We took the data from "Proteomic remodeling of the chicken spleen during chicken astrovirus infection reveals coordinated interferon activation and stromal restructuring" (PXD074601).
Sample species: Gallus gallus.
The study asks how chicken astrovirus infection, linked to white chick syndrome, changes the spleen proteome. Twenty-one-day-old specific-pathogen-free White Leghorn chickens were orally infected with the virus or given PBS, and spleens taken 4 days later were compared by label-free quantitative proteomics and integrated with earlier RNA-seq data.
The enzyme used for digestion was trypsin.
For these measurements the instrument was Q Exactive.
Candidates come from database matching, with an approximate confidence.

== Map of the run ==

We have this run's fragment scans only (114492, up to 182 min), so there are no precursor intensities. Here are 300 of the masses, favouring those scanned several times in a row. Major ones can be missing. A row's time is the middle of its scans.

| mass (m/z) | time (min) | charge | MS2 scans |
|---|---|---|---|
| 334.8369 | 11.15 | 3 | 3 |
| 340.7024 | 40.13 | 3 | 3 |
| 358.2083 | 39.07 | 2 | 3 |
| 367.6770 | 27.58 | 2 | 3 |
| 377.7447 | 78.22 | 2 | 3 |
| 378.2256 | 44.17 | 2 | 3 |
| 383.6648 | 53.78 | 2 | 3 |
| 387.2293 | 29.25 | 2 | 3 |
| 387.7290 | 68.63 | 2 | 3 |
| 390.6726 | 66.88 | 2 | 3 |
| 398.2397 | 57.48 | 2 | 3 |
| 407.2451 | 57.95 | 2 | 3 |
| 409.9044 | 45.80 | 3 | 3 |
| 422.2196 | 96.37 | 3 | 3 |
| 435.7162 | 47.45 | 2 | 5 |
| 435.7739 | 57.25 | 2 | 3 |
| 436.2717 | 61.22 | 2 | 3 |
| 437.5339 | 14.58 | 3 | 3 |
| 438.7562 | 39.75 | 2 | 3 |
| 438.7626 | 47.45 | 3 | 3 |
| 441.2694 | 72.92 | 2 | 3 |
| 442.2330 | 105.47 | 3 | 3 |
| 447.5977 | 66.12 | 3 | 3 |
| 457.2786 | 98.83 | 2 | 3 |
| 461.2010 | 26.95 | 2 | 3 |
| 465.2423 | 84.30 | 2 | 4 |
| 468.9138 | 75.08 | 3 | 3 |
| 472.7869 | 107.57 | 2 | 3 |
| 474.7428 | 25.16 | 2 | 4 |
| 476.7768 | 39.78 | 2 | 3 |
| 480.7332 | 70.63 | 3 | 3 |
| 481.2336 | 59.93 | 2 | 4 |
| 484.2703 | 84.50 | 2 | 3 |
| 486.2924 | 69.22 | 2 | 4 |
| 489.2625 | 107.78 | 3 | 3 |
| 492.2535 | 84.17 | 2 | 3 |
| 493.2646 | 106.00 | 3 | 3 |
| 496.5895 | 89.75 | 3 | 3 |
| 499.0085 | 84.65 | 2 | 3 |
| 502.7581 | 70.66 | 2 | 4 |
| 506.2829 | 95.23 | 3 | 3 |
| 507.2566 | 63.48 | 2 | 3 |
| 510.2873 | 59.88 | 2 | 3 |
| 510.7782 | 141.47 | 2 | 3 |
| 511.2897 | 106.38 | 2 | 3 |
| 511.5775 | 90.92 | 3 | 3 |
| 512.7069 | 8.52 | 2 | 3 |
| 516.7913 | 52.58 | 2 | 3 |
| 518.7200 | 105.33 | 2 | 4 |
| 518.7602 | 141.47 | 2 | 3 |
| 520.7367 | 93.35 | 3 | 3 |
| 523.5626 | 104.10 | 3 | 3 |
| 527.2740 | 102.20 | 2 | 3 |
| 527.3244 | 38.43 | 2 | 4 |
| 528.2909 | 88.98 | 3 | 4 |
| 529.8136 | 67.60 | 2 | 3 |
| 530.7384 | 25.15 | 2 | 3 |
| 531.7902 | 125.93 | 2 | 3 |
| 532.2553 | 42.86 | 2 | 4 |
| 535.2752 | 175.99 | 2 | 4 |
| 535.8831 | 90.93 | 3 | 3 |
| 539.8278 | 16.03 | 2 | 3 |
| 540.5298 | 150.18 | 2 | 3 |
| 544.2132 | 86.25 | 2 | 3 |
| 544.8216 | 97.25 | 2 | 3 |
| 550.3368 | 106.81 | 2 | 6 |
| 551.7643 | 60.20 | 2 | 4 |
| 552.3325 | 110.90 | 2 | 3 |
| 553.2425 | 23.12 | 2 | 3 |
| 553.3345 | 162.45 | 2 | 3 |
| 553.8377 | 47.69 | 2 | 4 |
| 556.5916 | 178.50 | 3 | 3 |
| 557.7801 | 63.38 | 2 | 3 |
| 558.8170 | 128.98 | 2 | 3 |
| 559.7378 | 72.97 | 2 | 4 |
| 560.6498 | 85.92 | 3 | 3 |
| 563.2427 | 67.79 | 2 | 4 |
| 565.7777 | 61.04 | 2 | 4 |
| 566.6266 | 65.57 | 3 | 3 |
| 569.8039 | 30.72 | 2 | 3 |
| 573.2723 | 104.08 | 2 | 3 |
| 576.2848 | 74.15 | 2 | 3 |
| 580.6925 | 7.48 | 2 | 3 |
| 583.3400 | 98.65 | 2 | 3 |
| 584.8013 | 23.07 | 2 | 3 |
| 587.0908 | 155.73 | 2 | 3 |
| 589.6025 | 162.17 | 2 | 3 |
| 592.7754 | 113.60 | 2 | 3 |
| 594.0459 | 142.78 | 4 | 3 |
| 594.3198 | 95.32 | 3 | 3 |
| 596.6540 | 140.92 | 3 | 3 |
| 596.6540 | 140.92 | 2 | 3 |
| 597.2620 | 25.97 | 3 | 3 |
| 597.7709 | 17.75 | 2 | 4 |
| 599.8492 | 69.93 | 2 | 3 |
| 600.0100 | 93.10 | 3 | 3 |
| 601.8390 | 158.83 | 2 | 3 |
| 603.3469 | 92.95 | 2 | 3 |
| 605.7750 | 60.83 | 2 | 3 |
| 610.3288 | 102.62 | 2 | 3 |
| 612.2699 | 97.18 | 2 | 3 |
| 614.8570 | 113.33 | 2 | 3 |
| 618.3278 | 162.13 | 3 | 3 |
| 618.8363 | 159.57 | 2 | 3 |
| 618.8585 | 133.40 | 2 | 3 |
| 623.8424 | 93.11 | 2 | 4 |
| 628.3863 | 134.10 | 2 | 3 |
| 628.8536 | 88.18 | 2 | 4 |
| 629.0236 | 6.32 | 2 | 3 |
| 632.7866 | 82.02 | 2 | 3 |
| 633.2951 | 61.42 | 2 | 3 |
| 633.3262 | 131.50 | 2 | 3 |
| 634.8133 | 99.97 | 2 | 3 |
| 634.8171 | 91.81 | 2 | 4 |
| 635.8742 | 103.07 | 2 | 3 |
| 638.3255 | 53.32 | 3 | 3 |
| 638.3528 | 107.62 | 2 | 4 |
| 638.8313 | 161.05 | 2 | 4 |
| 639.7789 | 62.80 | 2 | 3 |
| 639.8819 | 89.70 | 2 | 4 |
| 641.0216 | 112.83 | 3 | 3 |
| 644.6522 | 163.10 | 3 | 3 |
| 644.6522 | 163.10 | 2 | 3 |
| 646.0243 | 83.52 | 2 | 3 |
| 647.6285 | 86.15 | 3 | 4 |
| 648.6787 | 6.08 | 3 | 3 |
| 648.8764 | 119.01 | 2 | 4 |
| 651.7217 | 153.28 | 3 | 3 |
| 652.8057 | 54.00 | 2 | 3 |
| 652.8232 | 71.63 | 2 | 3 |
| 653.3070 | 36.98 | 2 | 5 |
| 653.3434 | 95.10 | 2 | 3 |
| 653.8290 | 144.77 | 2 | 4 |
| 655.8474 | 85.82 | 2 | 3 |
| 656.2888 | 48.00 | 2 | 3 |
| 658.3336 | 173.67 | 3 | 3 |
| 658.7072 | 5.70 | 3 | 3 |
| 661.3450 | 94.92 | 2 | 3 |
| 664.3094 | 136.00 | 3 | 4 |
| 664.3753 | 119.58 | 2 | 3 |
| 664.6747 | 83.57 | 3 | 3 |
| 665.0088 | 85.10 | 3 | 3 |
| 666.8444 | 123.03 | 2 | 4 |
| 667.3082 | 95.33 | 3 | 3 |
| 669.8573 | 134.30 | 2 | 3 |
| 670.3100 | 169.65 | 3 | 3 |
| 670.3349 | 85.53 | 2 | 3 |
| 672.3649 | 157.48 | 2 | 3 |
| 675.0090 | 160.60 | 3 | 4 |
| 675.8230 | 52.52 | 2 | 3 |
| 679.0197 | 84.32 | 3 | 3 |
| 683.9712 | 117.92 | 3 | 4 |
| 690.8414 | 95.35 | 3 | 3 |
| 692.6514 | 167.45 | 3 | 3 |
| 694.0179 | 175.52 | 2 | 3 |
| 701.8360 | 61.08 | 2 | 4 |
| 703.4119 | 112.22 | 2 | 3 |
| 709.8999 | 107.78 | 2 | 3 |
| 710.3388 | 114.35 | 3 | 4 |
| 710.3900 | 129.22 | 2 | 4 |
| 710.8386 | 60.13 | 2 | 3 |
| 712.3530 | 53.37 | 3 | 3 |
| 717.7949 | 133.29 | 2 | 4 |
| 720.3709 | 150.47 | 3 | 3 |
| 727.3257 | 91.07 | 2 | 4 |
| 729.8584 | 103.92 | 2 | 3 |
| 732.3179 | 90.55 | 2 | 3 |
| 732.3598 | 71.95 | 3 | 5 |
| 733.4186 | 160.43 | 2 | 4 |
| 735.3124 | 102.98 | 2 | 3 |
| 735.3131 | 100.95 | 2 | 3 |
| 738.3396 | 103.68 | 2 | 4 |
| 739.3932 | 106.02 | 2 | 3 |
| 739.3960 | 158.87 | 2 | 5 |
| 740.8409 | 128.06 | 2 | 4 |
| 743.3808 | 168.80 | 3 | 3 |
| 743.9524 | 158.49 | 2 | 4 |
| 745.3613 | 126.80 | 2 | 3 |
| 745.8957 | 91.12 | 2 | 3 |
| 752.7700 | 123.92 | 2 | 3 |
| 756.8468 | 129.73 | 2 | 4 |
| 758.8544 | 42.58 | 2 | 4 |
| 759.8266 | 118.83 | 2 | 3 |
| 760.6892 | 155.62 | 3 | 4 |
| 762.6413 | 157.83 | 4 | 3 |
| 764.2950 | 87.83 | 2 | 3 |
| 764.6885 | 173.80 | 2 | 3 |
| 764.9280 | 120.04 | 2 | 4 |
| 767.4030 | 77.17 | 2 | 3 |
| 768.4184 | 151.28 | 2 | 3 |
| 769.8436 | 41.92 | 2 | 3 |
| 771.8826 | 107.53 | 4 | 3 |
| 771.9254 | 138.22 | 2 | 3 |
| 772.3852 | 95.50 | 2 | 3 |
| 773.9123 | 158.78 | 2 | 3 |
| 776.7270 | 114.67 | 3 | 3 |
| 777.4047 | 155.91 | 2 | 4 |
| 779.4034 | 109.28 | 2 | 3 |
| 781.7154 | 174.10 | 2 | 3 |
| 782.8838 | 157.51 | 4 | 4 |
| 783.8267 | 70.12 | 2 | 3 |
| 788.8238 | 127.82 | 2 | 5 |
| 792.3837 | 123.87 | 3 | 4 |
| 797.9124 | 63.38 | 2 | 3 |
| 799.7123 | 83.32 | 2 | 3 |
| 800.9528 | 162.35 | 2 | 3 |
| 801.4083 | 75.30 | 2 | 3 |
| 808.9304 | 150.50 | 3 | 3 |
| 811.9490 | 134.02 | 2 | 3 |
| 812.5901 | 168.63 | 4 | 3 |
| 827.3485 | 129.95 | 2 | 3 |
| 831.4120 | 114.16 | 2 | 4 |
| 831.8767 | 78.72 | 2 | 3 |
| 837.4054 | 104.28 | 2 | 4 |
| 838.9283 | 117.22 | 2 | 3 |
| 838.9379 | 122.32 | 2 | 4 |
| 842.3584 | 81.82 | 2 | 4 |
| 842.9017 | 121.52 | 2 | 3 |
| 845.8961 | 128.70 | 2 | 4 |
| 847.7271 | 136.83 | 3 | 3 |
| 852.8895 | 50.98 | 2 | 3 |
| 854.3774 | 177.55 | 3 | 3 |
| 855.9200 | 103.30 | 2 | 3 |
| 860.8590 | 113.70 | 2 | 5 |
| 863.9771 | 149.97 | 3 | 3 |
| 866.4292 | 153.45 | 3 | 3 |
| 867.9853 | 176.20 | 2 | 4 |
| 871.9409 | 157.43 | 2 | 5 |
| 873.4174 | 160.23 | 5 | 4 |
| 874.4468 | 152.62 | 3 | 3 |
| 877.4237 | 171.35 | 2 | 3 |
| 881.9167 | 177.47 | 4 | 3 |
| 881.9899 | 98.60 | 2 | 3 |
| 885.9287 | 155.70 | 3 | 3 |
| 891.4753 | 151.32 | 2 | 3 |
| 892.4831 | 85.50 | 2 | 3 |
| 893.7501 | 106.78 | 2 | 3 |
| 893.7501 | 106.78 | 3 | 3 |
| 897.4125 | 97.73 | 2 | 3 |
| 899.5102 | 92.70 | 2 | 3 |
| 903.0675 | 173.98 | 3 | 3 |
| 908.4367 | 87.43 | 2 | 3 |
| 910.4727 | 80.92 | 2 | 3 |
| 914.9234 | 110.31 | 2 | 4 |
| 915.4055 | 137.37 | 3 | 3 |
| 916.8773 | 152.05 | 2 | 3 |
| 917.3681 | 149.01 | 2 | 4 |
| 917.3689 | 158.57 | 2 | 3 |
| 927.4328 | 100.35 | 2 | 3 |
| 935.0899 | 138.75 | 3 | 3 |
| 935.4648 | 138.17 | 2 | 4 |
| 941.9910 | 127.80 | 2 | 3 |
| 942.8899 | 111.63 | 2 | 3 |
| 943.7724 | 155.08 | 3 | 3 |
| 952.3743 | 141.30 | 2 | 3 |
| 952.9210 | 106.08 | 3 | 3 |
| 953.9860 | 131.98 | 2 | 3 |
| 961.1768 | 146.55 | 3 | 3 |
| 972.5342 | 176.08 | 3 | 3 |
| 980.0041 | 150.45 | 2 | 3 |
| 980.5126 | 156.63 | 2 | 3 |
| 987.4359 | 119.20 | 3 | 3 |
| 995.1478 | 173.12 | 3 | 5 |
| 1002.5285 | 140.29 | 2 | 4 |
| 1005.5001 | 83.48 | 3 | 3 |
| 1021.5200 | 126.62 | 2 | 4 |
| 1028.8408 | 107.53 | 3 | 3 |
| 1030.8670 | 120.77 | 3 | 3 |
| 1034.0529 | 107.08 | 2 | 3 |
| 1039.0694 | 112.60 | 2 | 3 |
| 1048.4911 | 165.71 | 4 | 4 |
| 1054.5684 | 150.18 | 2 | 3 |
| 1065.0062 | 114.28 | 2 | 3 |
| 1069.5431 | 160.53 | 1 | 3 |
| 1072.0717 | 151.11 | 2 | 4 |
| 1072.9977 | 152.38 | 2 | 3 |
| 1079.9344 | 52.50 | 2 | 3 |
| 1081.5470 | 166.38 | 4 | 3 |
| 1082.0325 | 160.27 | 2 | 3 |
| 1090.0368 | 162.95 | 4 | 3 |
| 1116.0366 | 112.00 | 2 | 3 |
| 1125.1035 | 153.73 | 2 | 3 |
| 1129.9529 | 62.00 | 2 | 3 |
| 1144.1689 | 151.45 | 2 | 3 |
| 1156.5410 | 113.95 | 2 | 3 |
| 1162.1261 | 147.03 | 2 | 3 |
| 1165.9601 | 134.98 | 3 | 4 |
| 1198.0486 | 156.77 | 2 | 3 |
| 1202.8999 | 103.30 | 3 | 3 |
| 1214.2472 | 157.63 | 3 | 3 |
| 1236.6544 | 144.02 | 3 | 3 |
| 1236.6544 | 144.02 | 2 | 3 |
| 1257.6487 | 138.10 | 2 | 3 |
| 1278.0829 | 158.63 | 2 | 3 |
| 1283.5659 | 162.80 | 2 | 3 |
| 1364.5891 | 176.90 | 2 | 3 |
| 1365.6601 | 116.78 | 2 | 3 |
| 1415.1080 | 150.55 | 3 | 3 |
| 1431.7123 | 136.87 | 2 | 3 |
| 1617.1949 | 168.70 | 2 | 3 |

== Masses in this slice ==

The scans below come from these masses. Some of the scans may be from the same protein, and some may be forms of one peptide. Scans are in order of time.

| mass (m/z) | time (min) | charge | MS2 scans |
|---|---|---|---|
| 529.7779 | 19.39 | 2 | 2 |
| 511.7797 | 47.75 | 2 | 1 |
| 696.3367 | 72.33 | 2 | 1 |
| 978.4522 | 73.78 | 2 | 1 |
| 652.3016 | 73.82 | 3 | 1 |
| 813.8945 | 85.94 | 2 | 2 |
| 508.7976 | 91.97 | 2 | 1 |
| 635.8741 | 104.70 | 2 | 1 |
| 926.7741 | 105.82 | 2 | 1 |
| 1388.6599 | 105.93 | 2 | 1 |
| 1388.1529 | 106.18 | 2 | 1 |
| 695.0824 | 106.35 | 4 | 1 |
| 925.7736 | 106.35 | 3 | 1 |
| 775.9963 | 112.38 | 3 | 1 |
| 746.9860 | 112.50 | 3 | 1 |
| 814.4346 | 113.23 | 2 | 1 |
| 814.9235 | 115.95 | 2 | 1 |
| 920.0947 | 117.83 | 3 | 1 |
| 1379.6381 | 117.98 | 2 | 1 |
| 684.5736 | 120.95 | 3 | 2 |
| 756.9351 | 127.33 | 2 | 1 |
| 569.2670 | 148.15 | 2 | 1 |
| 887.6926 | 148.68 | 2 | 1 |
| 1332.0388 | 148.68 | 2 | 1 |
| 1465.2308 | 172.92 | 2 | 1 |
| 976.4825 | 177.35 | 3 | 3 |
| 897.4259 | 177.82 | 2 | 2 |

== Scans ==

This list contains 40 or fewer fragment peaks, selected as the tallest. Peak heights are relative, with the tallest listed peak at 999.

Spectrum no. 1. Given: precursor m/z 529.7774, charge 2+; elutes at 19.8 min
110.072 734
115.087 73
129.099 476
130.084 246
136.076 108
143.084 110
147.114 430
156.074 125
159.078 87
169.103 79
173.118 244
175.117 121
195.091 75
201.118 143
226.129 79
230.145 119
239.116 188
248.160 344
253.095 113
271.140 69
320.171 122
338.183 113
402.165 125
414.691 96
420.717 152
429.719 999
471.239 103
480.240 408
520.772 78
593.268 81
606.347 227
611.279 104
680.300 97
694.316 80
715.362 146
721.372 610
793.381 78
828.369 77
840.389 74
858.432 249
Interpreted peaks:
147.114 → y1+ +K
248.160 → y2+ +T
606.347 → y6+
721.372 → y7+ +N[Deamidated]
858.432 → y8+ +H
429.719 → y8++
480.240 → y9++ +T
338.183 → b3+ +VTH
611.279 → b6+ +N[Deamidated]GT
130.084 → y1-NH3+
420.717 → y8-H2O++
471.239 → y9-H2O++
320.171 → b3-H2O+
593.268 → b6-H2O+
680.300 → b7-H2O+
793.381 → b8-H2O+
520.772 → parent-H2O++
253.095 → int(HN[Deamidated])
110.072 → Imm-H
Leading candidate: VTHN[Deamidated]GTSITK - confident

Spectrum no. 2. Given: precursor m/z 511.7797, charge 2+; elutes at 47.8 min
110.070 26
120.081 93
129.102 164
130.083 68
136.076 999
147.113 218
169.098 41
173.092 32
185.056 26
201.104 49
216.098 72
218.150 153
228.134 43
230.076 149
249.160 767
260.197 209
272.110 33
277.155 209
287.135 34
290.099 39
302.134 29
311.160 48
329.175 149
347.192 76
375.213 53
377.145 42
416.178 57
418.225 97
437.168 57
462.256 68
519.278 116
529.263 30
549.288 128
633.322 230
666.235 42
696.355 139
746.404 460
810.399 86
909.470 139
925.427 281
Interpreted peaks:
147.113 → y1+ +K
218.150 → y2+ +A
347.192 → y3+ +E
418.225 → y4+ +A
519.278 → y5+ +T
633.322 → y6+ +N
746.404 → y7+ +L
909.470 → y8+ +Y
277.155 → b2+ +LY
129.102 → y1-H2O+
201.104 → y4-NH3++
249.160 → a2+
173.092 → int(TA)
216.098 → int(NT)
228.134 → int(LN)
287.135 → int(NTA)
302.134 → int(TAE)
416.178 → int(NTAE)
136.076 → Imm-Y
Leading candidate: LYLNTAEAK - confident

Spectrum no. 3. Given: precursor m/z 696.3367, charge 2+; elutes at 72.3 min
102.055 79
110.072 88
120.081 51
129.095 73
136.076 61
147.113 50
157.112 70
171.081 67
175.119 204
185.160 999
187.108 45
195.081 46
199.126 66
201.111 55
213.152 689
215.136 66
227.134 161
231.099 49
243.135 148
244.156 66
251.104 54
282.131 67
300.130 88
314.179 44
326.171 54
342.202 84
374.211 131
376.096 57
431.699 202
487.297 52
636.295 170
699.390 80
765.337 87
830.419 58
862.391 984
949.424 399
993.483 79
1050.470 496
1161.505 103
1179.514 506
Interpreted peaks:
175.119 → y1+ +R
374.211 → y3+ +AQ
487.297 → y4+ +I
636.295 → y5+ +C[Methylthio]
765.337 → y6+ +E
862.391 → y7+ +P
431.699 → y7++
949.424 → y8+ +S
1050.470 → y9+ +T
1179.514 → y10+ +E
342.202 → b3+ +VLE
1161.505 → y10-H2O+
231.099 → int(ET)
243.135 → int(LE)
102.055 → Imm-E
Leading candidate: VLETSPEC[Methylthio]IAQR - confident

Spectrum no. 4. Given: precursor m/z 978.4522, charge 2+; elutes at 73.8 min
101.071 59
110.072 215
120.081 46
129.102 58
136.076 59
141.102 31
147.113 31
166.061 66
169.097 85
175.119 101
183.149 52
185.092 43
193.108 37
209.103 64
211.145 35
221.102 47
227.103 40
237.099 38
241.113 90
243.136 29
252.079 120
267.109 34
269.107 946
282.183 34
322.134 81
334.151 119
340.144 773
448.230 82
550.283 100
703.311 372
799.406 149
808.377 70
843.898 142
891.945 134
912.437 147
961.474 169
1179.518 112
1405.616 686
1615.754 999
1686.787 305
Interpreted peaks:
175.119 → y1+ +R
448.230 → y3+ +SW
1179.518 → y9+
1405.616 → y11+ +PE
703.311 → y11++
1615.754 → y13+ +PL
808.377 → y13++
1686.787 → y14+ +A
843.898 → y14++
269.107 → b2+ +MH
340.144 → b3+ +A
550.283 → b5+ +PL
322.134 → b3-H2O+
241.113 → a2+
141.102 → int(AP-CO)
169.097 → int(AP)
183.149 → int(PL-CO)
209.103 → int(HA)
211.145 → int(PL)
227.103 → int(PE)
282.183 → int(APL)
101.071 → Imm-Q
110.072 → Imm-H
Leading candidate: MHAPLPEQQQSMESWR at M+1 - fairly confident

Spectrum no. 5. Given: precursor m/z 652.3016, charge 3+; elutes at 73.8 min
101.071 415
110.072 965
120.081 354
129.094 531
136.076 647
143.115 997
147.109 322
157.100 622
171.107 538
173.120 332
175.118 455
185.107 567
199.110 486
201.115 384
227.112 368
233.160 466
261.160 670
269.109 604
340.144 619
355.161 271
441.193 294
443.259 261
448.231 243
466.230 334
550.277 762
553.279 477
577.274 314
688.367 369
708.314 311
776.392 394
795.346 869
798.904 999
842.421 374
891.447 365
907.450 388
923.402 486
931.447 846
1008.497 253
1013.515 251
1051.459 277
Interpreted peaks:
175.118 → y1+ +R
448.231 → y3+ +SW
577.274 → y4+ +E
708.314 → y5+ +M
795.346 → y6+ +S
923.402 → y7+ +Q
1051.459 → y8+ +Q
269.109 → b2+ +MH
340.144 → b3+ +A
550.277 → b5+ +PL
355.161 → int(PEQ)
101.071 → Imm-Q
110.072 → Imm-H
Leading candidate: MHAPLPEQQQSMESWR - confident

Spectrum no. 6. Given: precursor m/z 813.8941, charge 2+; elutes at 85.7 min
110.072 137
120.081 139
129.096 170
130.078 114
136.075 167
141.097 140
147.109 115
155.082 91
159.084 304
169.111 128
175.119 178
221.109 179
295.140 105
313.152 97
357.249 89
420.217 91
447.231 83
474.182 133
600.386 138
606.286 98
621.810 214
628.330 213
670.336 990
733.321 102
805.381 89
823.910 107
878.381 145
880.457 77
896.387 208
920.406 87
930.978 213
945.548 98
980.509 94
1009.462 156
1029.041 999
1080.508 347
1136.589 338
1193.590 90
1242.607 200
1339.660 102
Interpreted peaks:
175.119 → y1+ +R
447.231 → y4+ +GNT
733.321 → y7+ +GND
896.387 → y8+ +Y
1009.462 → y9+ +L
1080.508 → y10+ +A
1193.590 → y11+ +I
878.381 → y8-H2O+
805.381 → parent-NH3++
136.075 → Imm-Y
Leading candidate: GYVNIALYGNDGNTR - confident

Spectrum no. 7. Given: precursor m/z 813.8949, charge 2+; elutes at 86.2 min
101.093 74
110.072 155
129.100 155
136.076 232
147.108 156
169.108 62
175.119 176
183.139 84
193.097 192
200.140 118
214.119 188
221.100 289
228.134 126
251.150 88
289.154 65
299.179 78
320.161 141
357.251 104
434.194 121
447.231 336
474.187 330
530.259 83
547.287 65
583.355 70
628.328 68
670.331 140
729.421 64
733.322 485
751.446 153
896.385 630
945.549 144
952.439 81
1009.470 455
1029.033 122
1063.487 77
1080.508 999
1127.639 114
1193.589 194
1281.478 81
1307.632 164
Same precursor as scan 6. Shared peaks include that scan's y1+, y4+, y7+, y8+, y9+, y10+ and y11+.
Interpreted peaks:
175.119 → y1+ +R
447.231 → y4+ +GNT
733.322 → y7+ +GND
896.385 → y8+ +Y
1009.470 → y9+ +L
1080.508 → y10+ +A
1193.589 → y11+ +I
1307.632 → y12+ +N
320.161 → b3+ +GYV
547.287 → b5+ +NI
1063.487 → y10-NH3+
530.259 → b5-NH3+
193.097 → a2+
200.140 → int(NI-CO)
214.119 → int(VN)
228.134 → int(NI)
136.076 → Imm-Y
Leading candidate: GYVNIALYGNDGNTR - confident

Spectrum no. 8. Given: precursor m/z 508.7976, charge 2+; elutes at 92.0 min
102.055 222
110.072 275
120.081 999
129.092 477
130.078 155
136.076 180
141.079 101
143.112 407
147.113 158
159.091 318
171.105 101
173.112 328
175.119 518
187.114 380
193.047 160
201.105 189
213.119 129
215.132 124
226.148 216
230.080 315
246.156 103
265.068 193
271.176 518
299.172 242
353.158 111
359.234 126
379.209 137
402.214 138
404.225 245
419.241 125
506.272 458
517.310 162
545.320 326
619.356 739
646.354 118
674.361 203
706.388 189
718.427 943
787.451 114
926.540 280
Interpreted peaks:
175.119 → y1+ +R
419.241 → y3+ +PF
506.272 → y4+ +S
619.356 → y5+ +I
718.427 → y6+ +V
299.172 → b4+
402.214 → y3-NH3+
271.176 → a4+
120.081 → Imm-F
Leading candidate: AGGIVISPFR - fairly confident

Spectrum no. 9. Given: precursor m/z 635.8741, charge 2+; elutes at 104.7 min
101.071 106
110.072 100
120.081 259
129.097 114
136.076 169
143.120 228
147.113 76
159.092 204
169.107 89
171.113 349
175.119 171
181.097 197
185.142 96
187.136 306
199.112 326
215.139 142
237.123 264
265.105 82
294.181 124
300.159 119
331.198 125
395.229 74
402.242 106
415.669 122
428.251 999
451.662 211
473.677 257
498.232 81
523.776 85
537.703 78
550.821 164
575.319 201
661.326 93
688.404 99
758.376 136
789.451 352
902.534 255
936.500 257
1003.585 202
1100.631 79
Interpreted peaks:
147.113 → y1+ +K
331.198 → y3+ +PS
428.251 → y4+ +P
575.319 → y5+ +F
688.404 → y6+ +L
789.451 → y7+ +T
395.229 → y7++
902.534 → y8+ +I
1003.585 → y9+ +T
1100.631 → y10+ +P
550.821 → y10++
171.113 → b2+ +VA
143.120 → a2+
215.139 → int(TI)
120.081 → Imm-F
Leading candidate: VAPTITLFPPSK - confident

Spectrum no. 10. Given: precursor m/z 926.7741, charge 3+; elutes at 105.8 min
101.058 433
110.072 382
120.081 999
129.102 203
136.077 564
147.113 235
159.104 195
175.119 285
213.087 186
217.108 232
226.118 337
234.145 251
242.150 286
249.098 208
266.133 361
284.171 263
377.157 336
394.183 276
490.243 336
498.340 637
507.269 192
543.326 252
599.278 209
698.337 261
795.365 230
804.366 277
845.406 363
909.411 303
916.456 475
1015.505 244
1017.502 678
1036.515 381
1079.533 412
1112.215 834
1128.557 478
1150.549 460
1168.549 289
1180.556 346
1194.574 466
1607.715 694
Interpreted peaks:
147.113 → y1+ +K
284.171 → y2+ +H
599.278 → y5+ +DAE
698.337 → y6+ +V
845.406 → y7+ +F
916.456 → y8+ +A
1017.502 → y9+ +T
1180.556 → y10+ +Y
1607.715 → y14+
804.366 → y14++
394.183 → b3+ +QHQ
507.269 → b4+ +I
129.102 → y1-H2O+
795.365 → y14-H2O++
249.098 → b2-NH3+
377.157 → b3-NH3+
490.243 → b4-NH3+
909.411 → b8-H2O+
1150.549 → b10-H2O+
213.087 → int(PD)
226.118 → int(QP)
242.150 → int(QI)
110.072 → Imm-H
120.081 → Imm-F
136.077 → Imm-Y
Leading candidate: QHQIFEGSLQPDNTYTAFVDAEHK at M+3 - fairly confident

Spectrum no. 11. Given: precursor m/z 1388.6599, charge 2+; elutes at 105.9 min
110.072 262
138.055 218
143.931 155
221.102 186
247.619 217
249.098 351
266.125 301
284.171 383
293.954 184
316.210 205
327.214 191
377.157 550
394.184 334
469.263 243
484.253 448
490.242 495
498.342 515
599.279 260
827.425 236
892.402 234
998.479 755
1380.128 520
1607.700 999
Interpreted peaks:
284.171 → y2+ +HK
484.253 → y4+ +AE
599.279 → y5+ +D
266.125 → b2+ +QH
394.184 → b3+ +Q
249.098 → b2-NH3+
377.157 → b3-NH3+
490.242 → b4-NH3+
110.072 → Imm-H
Leading candidate: QHQIFEGSLQPDNTYTAFVDAEHK at M+1 - tentative

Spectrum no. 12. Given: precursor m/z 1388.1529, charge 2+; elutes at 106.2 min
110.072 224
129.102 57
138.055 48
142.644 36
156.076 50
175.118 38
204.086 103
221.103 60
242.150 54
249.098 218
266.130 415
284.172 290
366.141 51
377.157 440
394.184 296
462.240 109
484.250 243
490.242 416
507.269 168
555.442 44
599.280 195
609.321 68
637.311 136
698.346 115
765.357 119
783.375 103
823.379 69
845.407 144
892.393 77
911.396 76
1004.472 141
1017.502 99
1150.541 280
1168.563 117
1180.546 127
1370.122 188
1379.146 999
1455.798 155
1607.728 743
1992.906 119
Interpreted peaks:
284.172 → y2+ +HK
484.250 → y4+ +AE
599.280 → y5+ +D
698.346 → y6+ +V
845.407 → y7+ +F
1017.502 → y9+ +TA
1180.546 → y10+ +Y
1607.728 → y14+
1992.906 → y18+
266.130 → b2+ +QH
394.184 → b3+ +Q
507.269 → b4+ +I
783.375 → b6+ +FE
1168.563 → b10+
129.102 → y1-H2O+
249.098 → b2-NH3+
377.157 → b3-NH3+
490.242 → b4-NH3+
637.311 → b5-NH3+
765.357 → b6-H2O+
823.379 → b7-NH3+
1379.146 → parent-H2O++
242.150 → int(QI)
110.072 → Imm-H
Leading candidate: QHQIFEGSLQPDNTYTAFVDAEHK - confident

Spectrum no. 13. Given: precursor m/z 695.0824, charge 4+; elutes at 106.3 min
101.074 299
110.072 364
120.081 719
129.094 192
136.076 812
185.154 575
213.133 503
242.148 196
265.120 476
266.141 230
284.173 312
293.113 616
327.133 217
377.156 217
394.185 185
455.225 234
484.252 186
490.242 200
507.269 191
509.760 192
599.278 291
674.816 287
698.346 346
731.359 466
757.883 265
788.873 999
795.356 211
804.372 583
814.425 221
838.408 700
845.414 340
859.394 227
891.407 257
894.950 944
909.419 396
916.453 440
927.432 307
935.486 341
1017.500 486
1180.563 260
Interpreted peaks:
284.173 → y2+ +HK
484.252 → y4+ +AE
599.278 → y5+ +D
698.346 → y6+ +V
845.414 → y7+ +F
916.453 → y8+ +A
1017.500 → y9+ +T
1180.563 → y10+ +Y
804.372 → y14++
394.185 → b3+ +QHQ
507.269 → b4+ +I
927.432 → b8+
859.394 → y15-H2O++
377.156 → b3-NH3+
490.242 → b4-NH3+
909.419 → b8-H2O+
242.148 → int(QI)
265.120 → int(TY)
327.133 → int(PDN)
110.072 → Imm-H
120.081 → Imm-F
136.076 → Imm-Y
Leading candidate: QHQIFEGSLQPDNTYTAFVDAEHK at M+2 - confident

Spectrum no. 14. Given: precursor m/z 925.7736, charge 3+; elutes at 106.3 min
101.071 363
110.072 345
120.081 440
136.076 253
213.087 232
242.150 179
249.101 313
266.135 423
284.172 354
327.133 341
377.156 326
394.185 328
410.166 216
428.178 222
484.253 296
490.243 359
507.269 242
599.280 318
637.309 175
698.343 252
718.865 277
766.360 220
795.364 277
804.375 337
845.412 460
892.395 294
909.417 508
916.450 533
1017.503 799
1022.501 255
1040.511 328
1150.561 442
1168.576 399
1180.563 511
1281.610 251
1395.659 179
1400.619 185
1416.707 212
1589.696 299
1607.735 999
The same neutral mass as scan 12, in a different charge state and at about the same time. Recurring here: that scan's y2+, y4+, y5+, y6+, y7+, y9+, y10+ and y14+.
Interpreted peaks:
284.172 → y2+ +HK
484.253 → y4+ +AE
599.280 → y5+ +D
698.343 → y6+ +V
845.412 → y7+ +F
916.450 → y8+ +A
1017.503 → y9+ +T
1180.563 → y10+ +Y
1281.610 → y11+ +T
1395.659 → y12+ +N
1607.735 → y14+ +PD
804.375 → y14++
394.185 → b3+ +QHQ
507.269 → b4+ +I
1040.511 → b9+
1168.576 → b10+ +Q
795.364 → y14-H2O++
249.101 → b2-NH3+
377.156 → b3-NH3+
490.243 → b4-NH3+
637.309 → b5-NH3+
766.360 → b6-NH3+
909.417 → b8-H2O+
1022.501 → b9-H2O+
1150.561 → b10-H2O+
101.071 → a1+
213.087 → int(PD)
242.150 → int(QI)
327.133 → int(PDN)
428.178 → int(PDNT)
110.072 → Imm-H
120.081 → Imm-F
136.076 → Imm-Y
Leading candidate: QHQIFEGSLQPDNTYTAFVDAEHK - confident

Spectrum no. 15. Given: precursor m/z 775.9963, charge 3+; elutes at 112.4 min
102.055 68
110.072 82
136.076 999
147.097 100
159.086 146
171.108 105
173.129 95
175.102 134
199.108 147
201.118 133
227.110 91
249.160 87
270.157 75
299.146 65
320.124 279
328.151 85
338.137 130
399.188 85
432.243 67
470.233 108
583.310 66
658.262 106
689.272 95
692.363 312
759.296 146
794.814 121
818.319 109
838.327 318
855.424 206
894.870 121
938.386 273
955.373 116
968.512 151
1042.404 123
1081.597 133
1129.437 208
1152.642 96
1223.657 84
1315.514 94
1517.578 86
Interpreted peaks:
689.272 → y5+
818.319 → y6+ +E
955.373 → y7+ +H
1042.404 → y8+ +S
1129.437 → y9+ +S
1315.514 → y10+ +W
658.262 → y10++
1517.578 → y12+ +SD
759.296 → y12++
794.814 → y13++ +A
838.327 → y14++ +S
894.870 → y15++ +L
938.386 → y16++ +S
338.137 → b3+ +SSY
320.124 → b3-H2O+
102.055 → Imm-E
110.072 → Imm-H
136.076 → Imm-Y
Leading candidate: SSYLSLSASDWSSHETYTC[Methylthio]R - confident

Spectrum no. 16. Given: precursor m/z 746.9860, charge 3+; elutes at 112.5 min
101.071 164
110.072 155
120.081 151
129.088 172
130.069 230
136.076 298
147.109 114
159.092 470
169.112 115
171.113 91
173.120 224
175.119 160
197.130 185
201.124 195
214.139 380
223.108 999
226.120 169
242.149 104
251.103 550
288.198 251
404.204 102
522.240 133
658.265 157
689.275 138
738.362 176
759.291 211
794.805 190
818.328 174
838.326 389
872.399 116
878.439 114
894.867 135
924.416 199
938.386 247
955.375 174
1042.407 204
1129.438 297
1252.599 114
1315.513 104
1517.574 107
Compared with scan 15, this peptide measures about 87.03 Da lighter. Recurring here: scan 15's y10+, y10++, y12+, y12++, y13++, y14++, y15++ and y16++. Shifted by that mass: scan 15's b3+ to 251.103 (b2+ here).
Interpreted peaks:
175.119 → y1+ +R
689.275 → y5+
818.328 → y6+ +E
955.375 → y7+ +H
1042.407 → y8+ +S
1129.438 → y9+ +S
1315.513 → y10+ +W
658.265 → y10++
1517.574 → y12+ +SD
759.291 → y12++
794.805 → y13++ +A
838.326 → y14++ +S
894.867 → y15++ +L
938.386 → y16++ +S
251.103 → b2+ +SY
924.416 → b9+
223.108 → a2+
201.124 → int(LS)
110.072 → Imm-H
136.076 → Imm-Y
159.092 → Imm-W
Leading candidate: SYLSLSASDWSSHETYTC[Methylthio]R - confident

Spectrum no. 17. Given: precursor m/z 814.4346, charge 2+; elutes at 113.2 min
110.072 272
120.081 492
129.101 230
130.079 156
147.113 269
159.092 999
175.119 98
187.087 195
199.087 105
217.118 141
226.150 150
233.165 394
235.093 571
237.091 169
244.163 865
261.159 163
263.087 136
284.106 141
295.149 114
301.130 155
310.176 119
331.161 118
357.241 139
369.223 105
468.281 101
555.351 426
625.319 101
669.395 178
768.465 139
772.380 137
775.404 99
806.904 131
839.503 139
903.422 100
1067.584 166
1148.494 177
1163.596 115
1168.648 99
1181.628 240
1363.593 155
Interpreted peaks:
147.113 → y1+ +K
244.163 → y2+ +P
555.351 → y5+ +PTL
669.395 → y6+ +N
768.465 → y7+ +V
839.503 → y8+ +A
1067.584 → y10+ +NN
1181.628 → y11+ +N
261.159 → b2+ +FL
129.101 → y1-H2O+
1163.596 → y11-H2O+
233.165 → a2+
301.130 → int(WN)
120.081 → Imm-F
159.092 → Imm-W
Leading candidate: FLWNNNAVNPTLPK - confident

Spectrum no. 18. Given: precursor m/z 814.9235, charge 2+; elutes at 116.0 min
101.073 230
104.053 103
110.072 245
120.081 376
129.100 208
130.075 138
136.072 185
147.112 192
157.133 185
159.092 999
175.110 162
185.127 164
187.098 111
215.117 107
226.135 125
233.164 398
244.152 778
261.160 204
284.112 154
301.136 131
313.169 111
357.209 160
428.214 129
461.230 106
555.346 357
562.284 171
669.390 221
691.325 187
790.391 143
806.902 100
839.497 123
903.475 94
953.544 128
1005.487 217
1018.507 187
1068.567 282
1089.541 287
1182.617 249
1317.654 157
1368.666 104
Against scan 17, the neutral mass is about 0.98 Da heavier. Recurring here: scan 17's b2+, y1+, y5+, y6+ and y8+. Moved by the same mass: that scan's y10+ to 1068.567, y11+ to 1182.617.
Interpreted peaks:
147.112 → y1+ +K
555.346 → y5+
669.390 → y6+ +N
839.497 → y8+ +AV
953.544 → y9+ +N
1068.567 → y10+ +N[Deamidated]
1182.617 → y11+ +N
261.160 → b2+ +FL
233.164 → a2+
120.081 → Imm-F
159.092 → Imm-W
Leading candidate: FLWNN[Deamidated]NAVNPTLPK - fairly confident; or FLWNNN[Deamidated]AVNPTLPK - doubtful

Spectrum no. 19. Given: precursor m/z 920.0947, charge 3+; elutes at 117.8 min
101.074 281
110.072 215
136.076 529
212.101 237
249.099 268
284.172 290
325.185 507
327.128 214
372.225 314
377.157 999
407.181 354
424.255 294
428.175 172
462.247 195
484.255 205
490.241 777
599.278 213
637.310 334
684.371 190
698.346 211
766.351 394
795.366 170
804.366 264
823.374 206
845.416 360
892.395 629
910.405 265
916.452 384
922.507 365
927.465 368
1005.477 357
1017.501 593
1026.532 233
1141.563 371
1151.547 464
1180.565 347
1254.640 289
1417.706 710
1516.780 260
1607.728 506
Relative to scan 12, the neutral mass is about 17.03 Da lighter. Shared peaks include that scan's y2+, y4+, y5+, y6+, y7+, y9+, y10+ and y14+. Moved by the same mass: that scan's b2+ to 249.099, b3+ to 377.157, b4+ to 490.241, b6+ to 766.351, b10+ to 1151.547.
Interpreted peaks:
284.172 → y2+ +HK
484.255 → y4+ +AE
599.278 → y5+ +D
698.346 → y6+ +V
845.416 → y7+ +F
916.452 → y8+ +A
1017.501 → y9+ +T
1180.565 → y10+ +Y
1607.728 → y14+
804.366 → y14++
249.099 → b2+ +[Gln->pyro-Glu]-QH
377.157 → b3+ +Q
490.241 → b4+ +I
637.310 → b5+ +F
766.351 → b6+ +E
823.374 → b7+ +G
910.405 → b8+ +S
1151.547 → b10+ +LQ
795.366 → y14-H2O++
892.395 → b8-H2O+
1005.477 → b9-H2O+
462.247 → a4+
327.128 → int(PDN)
428.175 → int(PDNT)
110.072 → Imm-H
136.076 → Imm-Y
Leading candidate: [Gln->pyro-Glu]-QHQIFEGSLQPDNTYTAFVDAEHK - confident
Looks chimeric with: NPLVYLDVGADNQPLGR, charge 2, m/z 920.98; its peaks: b2+ 212.101, b3+ 325.185, b4+ 424.255, y9+ 927.465, y10+ 1026.532, y11+ 1141.563, y12+ 1254.640, y13+ 1417.706, y14+ 1516.780

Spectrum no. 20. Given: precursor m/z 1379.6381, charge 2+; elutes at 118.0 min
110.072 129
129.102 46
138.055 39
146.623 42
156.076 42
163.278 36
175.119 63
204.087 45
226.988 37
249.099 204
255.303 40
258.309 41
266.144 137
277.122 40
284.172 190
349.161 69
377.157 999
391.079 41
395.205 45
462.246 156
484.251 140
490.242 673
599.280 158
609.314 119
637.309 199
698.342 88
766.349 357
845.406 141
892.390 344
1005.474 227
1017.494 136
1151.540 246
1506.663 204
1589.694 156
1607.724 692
Same neutral mass as scan 19, at another charge and at about the same time. The peaks in common include that scan's b10+, y2+, y4+, y5+, y6+, y7+, y9+ and y14+.
Interpreted peaks:
284.172 → y2+ +HK
484.251 → y4+ +AE
599.280 → y5+ +D
698.342 → y6+ +V
845.406 → y7+ +F
1017.494 → y9+ +TA
1607.724 → y14+
249.099 → b2+ +[Gln->pyro-Glu]-QH
377.157 → b3+ +Q
490.242 → b4+ +I
637.309 → b5+ +F
766.349 → b6+ +E
1151.540 → b10+
129.102 → y1-H2O+
395.205 → y3-H2O+
1589.694 → y14-H2O+
892.390 → b8-H2O+
1005.474 → b9-H2O+
349.161 → a3+
462.246 → a4+
609.314 → a5+
110.072 → Imm-H
Leading candidate: [Gln->pyro-Glu]-QHQIFEGSLQPDNTYTAFVDAEHK - confident

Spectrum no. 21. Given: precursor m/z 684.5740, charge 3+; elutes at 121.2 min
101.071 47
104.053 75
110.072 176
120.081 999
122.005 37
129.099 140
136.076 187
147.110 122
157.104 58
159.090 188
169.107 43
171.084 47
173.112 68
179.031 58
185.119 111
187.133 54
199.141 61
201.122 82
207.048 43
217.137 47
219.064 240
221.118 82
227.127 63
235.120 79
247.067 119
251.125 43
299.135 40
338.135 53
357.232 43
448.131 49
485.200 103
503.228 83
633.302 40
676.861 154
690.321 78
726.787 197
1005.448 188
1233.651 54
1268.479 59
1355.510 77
Interpreted peaks:
147.110 → y1+ +K
633.302 → y5+
690.321 → y6+ +G
1005.448 → y9+ +PSM
503.228 → y9++
1268.479 → y12+ +GGC[Methylthio]
1355.510 → y13+ +S
726.787 → y14++ +P
179.031 → a2+
299.135 → int(PSGG)
448.131 → int(PSGGC[Methylthio])
104.053 → Imm-M
110.072 → Imm-H
120.081 → Imm-F
136.076 → Imm-Y
Leading candidate: GC[Methylthio]FPC[Methylthio]PSGGC[Methylthio]PSMGHYADK - fairly confident

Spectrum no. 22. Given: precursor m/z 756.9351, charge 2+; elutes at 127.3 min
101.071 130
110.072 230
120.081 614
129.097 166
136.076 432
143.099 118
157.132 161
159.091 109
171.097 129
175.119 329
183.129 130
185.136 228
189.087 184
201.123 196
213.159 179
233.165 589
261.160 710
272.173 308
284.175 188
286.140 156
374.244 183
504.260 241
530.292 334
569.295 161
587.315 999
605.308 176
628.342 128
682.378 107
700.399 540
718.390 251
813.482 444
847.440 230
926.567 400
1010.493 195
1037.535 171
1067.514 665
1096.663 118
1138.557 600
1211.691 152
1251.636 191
Interpreted peaks:
530.292 → y5+
1096.663 → y11+
1211.691 → y12+ +D
189.087 → b2+ +TS
587.315 → b6+
700.399 → b7+ +L
813.482 → b8+ +L
926.567 → b9+ +I
569.295 → b6-H2O+
682.378 → b7-H2O+
286.140 → int(LDG)
101.071 → Imm-Q
Leading candidate: TSLDGLLLIGPAQSK - confident

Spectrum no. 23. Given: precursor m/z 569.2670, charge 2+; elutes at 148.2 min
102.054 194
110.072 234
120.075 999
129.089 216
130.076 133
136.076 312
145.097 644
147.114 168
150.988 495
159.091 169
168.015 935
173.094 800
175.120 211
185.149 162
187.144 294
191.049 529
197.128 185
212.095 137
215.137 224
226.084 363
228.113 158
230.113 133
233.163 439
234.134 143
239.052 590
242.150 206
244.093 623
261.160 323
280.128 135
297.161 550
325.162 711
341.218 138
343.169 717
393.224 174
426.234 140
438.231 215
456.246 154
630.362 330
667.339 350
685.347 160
Interpreted peaks:
168.015 → y1+ +C[Methylthio]
239.052 → y2+ +A
244.093 → b2+ +EN
456.246 → b4+ +VL
685.347 → b6+ +QT
226.084 → b2-H2O+
438.231 → b4-H2O+
667.339 → b6-H2O+
102.054 → a1+
341.218 → int(VLQ)
Leading candidate: ENVLQTLTAC[Methylthio] - fairly confident

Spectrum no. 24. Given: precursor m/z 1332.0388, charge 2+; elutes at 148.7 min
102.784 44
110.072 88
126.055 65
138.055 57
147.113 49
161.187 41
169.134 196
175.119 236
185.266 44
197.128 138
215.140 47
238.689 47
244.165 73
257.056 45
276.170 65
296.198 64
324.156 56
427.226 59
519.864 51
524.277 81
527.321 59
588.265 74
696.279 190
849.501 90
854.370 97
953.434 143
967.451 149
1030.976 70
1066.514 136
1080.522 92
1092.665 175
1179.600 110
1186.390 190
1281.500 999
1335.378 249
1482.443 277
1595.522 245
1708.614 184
Interpreted peaks:
175.119 → y1+ +R
696.279 → y6+
1186.390 → y10+
1335.378 → y11+ +C[Methylthio]
1482.443 → y12+ +F
1595.522 → y13+ +L
1708.614 → y14+ +L
1281.500 → y21++
197.128 → b2+ +VP
953.434 → b8+
1066.514 → b9+ +L
1179.600 → b10+ +L
276.170 → b3-H2O+
169.134 → a2+
324.156 → int(PPE)
588.265 → int(PPEYT)
110.072 → Imm-H
Leading candidate: VPPEYTHELLFC[Methylthio]PC[Methylthio]EDTAC[Methylthio]AER at M+2 - fairly confident

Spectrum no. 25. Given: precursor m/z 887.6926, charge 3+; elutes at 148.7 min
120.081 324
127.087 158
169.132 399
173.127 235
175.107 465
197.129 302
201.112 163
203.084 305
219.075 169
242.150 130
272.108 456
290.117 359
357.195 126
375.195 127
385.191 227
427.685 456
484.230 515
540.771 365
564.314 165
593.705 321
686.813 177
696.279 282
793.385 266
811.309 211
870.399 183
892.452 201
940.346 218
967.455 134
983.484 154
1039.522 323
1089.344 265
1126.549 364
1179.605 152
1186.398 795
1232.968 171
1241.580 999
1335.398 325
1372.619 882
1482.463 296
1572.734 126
Interpreted peaks:
375.195 → y3+ +AER
696.279 → y6+ +TAC[Methylthio]
811.309 → y7+ +D
940.346 → y8+ +E
1089.344 → y9+ +C[Methylthio]
1186.398 → y10+ +P
593.705 → y10++
1335.398 → y11+ +C[Methylthio]
1482.463 → y12+ +F
1232.968 → y20++
197.129 → b2+ +VP
1179.605 → b10+
1572.734 → b13+ +FC[Methylthio]P
357.195 → y3-H2O+
169.132 → a2+
120.081 → Imm-F
Leading candidate: VPPEYTHELLFC[Methylthio]PC[Methylthio]EDTAC[Methylthio]AER - fairly confident

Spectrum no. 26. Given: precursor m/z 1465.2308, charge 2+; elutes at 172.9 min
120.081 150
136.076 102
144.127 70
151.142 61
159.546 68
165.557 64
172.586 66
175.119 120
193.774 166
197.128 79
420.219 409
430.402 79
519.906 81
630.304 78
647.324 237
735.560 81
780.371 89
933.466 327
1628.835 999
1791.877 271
Interpreted peaks:
175.119 → y1+ +R
420.219 → y4+ +GST
933.466 → y8+
1628.835 → y15+
1791.877 → y16+ +Y
647.324 → b6+
197.128 → int(PV)
120.081 → Imm-F
136.076 → Imm-Y
Leading candidate: ATLVC[Methylthio]LINDFYPSPVTVDWVIDGSTR at M+2 - tentative

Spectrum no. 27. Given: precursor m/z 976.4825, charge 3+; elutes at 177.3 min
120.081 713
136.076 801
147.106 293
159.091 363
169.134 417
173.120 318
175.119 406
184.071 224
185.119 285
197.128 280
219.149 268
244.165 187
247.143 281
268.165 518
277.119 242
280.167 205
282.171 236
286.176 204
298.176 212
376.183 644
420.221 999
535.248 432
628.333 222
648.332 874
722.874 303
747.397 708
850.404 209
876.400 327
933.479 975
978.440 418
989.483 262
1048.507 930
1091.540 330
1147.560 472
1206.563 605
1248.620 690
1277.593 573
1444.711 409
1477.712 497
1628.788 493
Interpreted peaks:
175.119 → y1+ +R
420.221 → y4+ +GST
535.248 → y5+ +D
648.332 → y6+ +I
747.397 → y7+ +V
933.479 → y8+ +W
1048.507 → y9+ +D
1248.620 → y11+ +TV
722.874 → y13++ +PV
286.176 → b3+ +ATL
989.483 → b9+
268.165 → b3-H2O+
169.134 → int(PV-CO)
197.128 → int(PV)
280.167 → int(PVT-H2O)
298.176 → int(PVT)
120.081 → Imm-F
136.076 → Imm-Y
159.091 → Imm-W
Leading candidate: ATLVC[Methylthio]LINDFYPSPVTVDWVIDGSTR - fairly confident

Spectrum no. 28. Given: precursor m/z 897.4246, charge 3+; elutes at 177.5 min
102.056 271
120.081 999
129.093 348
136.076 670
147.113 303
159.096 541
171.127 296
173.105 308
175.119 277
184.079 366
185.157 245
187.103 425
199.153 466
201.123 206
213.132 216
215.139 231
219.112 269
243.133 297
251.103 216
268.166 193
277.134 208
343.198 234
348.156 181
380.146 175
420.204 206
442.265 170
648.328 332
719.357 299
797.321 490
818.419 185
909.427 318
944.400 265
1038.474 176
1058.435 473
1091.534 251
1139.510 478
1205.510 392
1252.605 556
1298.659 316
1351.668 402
Interpreted peaks:
175.119 → y1+ +R
648.328 → y6+
797.321 → y7+ +C[Methylthio]
944.400 → y8+ +F
1058.435 → y9+ +N
1205.510 → y10+ +F
102.056 → Imm-E
120.081 → Imm-F
Leading candidate: LGAATATVQVGETGEVFNFC[Methylthio]GSETVR at M+1 - tentative

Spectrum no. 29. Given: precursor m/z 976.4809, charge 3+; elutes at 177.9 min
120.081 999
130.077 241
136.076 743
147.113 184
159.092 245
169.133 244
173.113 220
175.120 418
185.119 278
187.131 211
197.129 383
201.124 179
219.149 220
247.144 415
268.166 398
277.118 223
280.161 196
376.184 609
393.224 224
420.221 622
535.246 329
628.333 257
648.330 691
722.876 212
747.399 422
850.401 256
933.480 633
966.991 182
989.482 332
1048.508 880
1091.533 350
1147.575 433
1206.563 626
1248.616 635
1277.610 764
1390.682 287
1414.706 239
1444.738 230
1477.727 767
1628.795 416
The same precursor as scan 27. The peaks in common include scan 27's y4+, y5+, y6+, y7+, y8+, y9+, y11+ and y13++.
Interpreted peaks:
175.120 → y1+ +R
420.221 → y4+ +GST
535.246 → y5+ +D
648.330 → y6+ +I
747.399 → y7+ +V
933.480 → y8+ +W
1048.508 → y9+ +D
1147.575 → y10+ +V
1248.616 → y11+ +T
1444.738 → y13+ +PV
722.876 → y13++
989.482 → b9+
268.166 → b3-H2O+
169.133 → int(PV-CO)
197.129 → int(PV)
201.124 → int(VT)
120.081 → Imm-F
136.076 → Imm-Y
159.092 → Imm-W
Leading candidate: ATLVC[Methylthio]LINDFYPSPVTVDWVIDGSTR - fairly confident

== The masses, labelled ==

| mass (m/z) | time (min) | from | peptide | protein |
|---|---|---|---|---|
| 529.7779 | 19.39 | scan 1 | VTHN[Deamidated]GTSITK | Ig lambda chain C region (P20763) |
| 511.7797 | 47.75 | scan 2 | LYLNTAEAK | PNLIPRP1 |
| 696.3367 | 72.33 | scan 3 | VLETSPEC[Methylthio]IAQR | LTD domain-containing protein (A0A8V0Z0T4) |
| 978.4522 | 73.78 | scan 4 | MHAPLPEQQQSMESWR at M+1 | LTD domain-containing protein (A0A8V0Z0T4) |
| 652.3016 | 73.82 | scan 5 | MHAPLPEQQQSMESWR | LTD domain-containing protein (A0A8V0Z0T4) |
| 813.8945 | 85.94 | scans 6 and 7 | GYVNIALYGNDGNTR | PNLIPRP1 |
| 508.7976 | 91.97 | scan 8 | AGGIVISPFR | Coiled-coil domain-containing protein 6 (Q5F443) |
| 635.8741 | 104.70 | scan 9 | VAPTITLFPPSK | Ig lambda chain C region (P20763) |
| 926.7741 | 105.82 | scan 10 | QHQIFEGSLQPDNTYTAFVDAEHK at M+3 | PNLIPRP1 |
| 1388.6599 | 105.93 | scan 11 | QHQIFEGSLQPDNTYTAFVDAEHK at M+1 (uncertain) | PNLIPRP1, if the peptide is right |
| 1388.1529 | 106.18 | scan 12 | QHQIFEGSLQPDNTYTAFVDAEHK | PNLIPRP1 |
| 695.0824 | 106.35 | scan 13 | QHQIFEGSLQPDNTYTAFVDAEHK at M+2 | PNLIPRP1 |
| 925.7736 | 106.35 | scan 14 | QHQIFEGSLQPDNTYTAFVDAEHK | PNLIPRP1 |
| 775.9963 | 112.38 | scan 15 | SSYLSLSASDWSSHETYTC[Methylthio]R | Ig lambda chain C region (P20763) |
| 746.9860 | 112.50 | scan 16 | SYLSLSASDWSSHETYTC[Methylthio]R | Ig lambda chain C region (P20763) |
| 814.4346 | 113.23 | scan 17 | FLWNNNAVNPTLPK | PNLIPRP1 |
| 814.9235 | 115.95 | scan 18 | FLWNN[Deamidated]NAVNPTLPK (site uncertain) | PNLIPRP1 |
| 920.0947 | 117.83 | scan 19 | [Gln->pyro-Glu]-QHQIFEGSLQPDNTYTAFVDAEHK | PNLIPRP1 |
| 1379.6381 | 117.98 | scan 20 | [Gln->pyro-Glu]-QHQIFEGSLQPDNTYTAFVDAEHK | PNLIPRP1 |
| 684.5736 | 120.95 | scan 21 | GC[Methylthio]FPC[Methylthio]PSGGC[Methylthio]PSMGHYADK | PNLIPRP1 |
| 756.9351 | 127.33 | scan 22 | TSLDGLLLIGPAQSK | LTD domain-containing protein (A0A8V0Z0T4) |
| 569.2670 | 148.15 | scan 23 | ENVLQTLTAC[Methylthio] | PNLIPRP1 |
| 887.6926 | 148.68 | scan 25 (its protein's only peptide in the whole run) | VPPEYTHELLFC[Methylthio]PC[Methylthio]EDTAC[Methylthio]AER | GFRA4 (rests on one peptide) |
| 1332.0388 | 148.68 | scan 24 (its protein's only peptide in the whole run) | VPPEYTHELLFC[Methylthio]PC[Methylthio]EDTAC[Methylthio]AER at M+2 | GFRA4 (rests on one peptide) |
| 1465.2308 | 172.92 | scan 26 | ATLVC[Methylthio]LINDFYPSPVTVDWVIDGSTR at M+2 (uncertain) | Ig lambda chain C region (P20763), if the peptide is right |
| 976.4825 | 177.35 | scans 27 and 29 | ATLVC[Methylthio]LINDFYPSPVTVDWVIDGSTR | Ig lambda chain C region (P20763) |
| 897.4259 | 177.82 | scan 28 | LGAATATVQVGETGEVFNFC[Methylthio]GSETVR at M+1 (uncertain) | PNLIPRP1, if the peptide is right |

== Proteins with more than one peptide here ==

- Scans 1, 9, 15, 16, 27 and 29: 5 peptides of Ig lambda chain C region (P20763). These scans cover residues 4-15, 24-49 and 67-96 of its 103 residues. Scan 26 may belong here too.
- Scans 2, 6, 7, 10, 12, 13, 14, 17, 18, 19, 20, 21 and 23: 6 peptides of Triacylglycerol lipase (PNLIPRP1, A0A8V0ZJ81). These scans cover residues 312-330, 342-350, 371-409, 418-431 and 458-467 of its 467 residues. Scans 11 and 28 may belong here too.
- Scans 3, 4, 5 and 22: 3 peptides of LTD domain-containing protein (LOC416755, A0A8V0Z0T4). These scans cover residues 274-288, 961-976 and 992-1003 of its 1064 residues.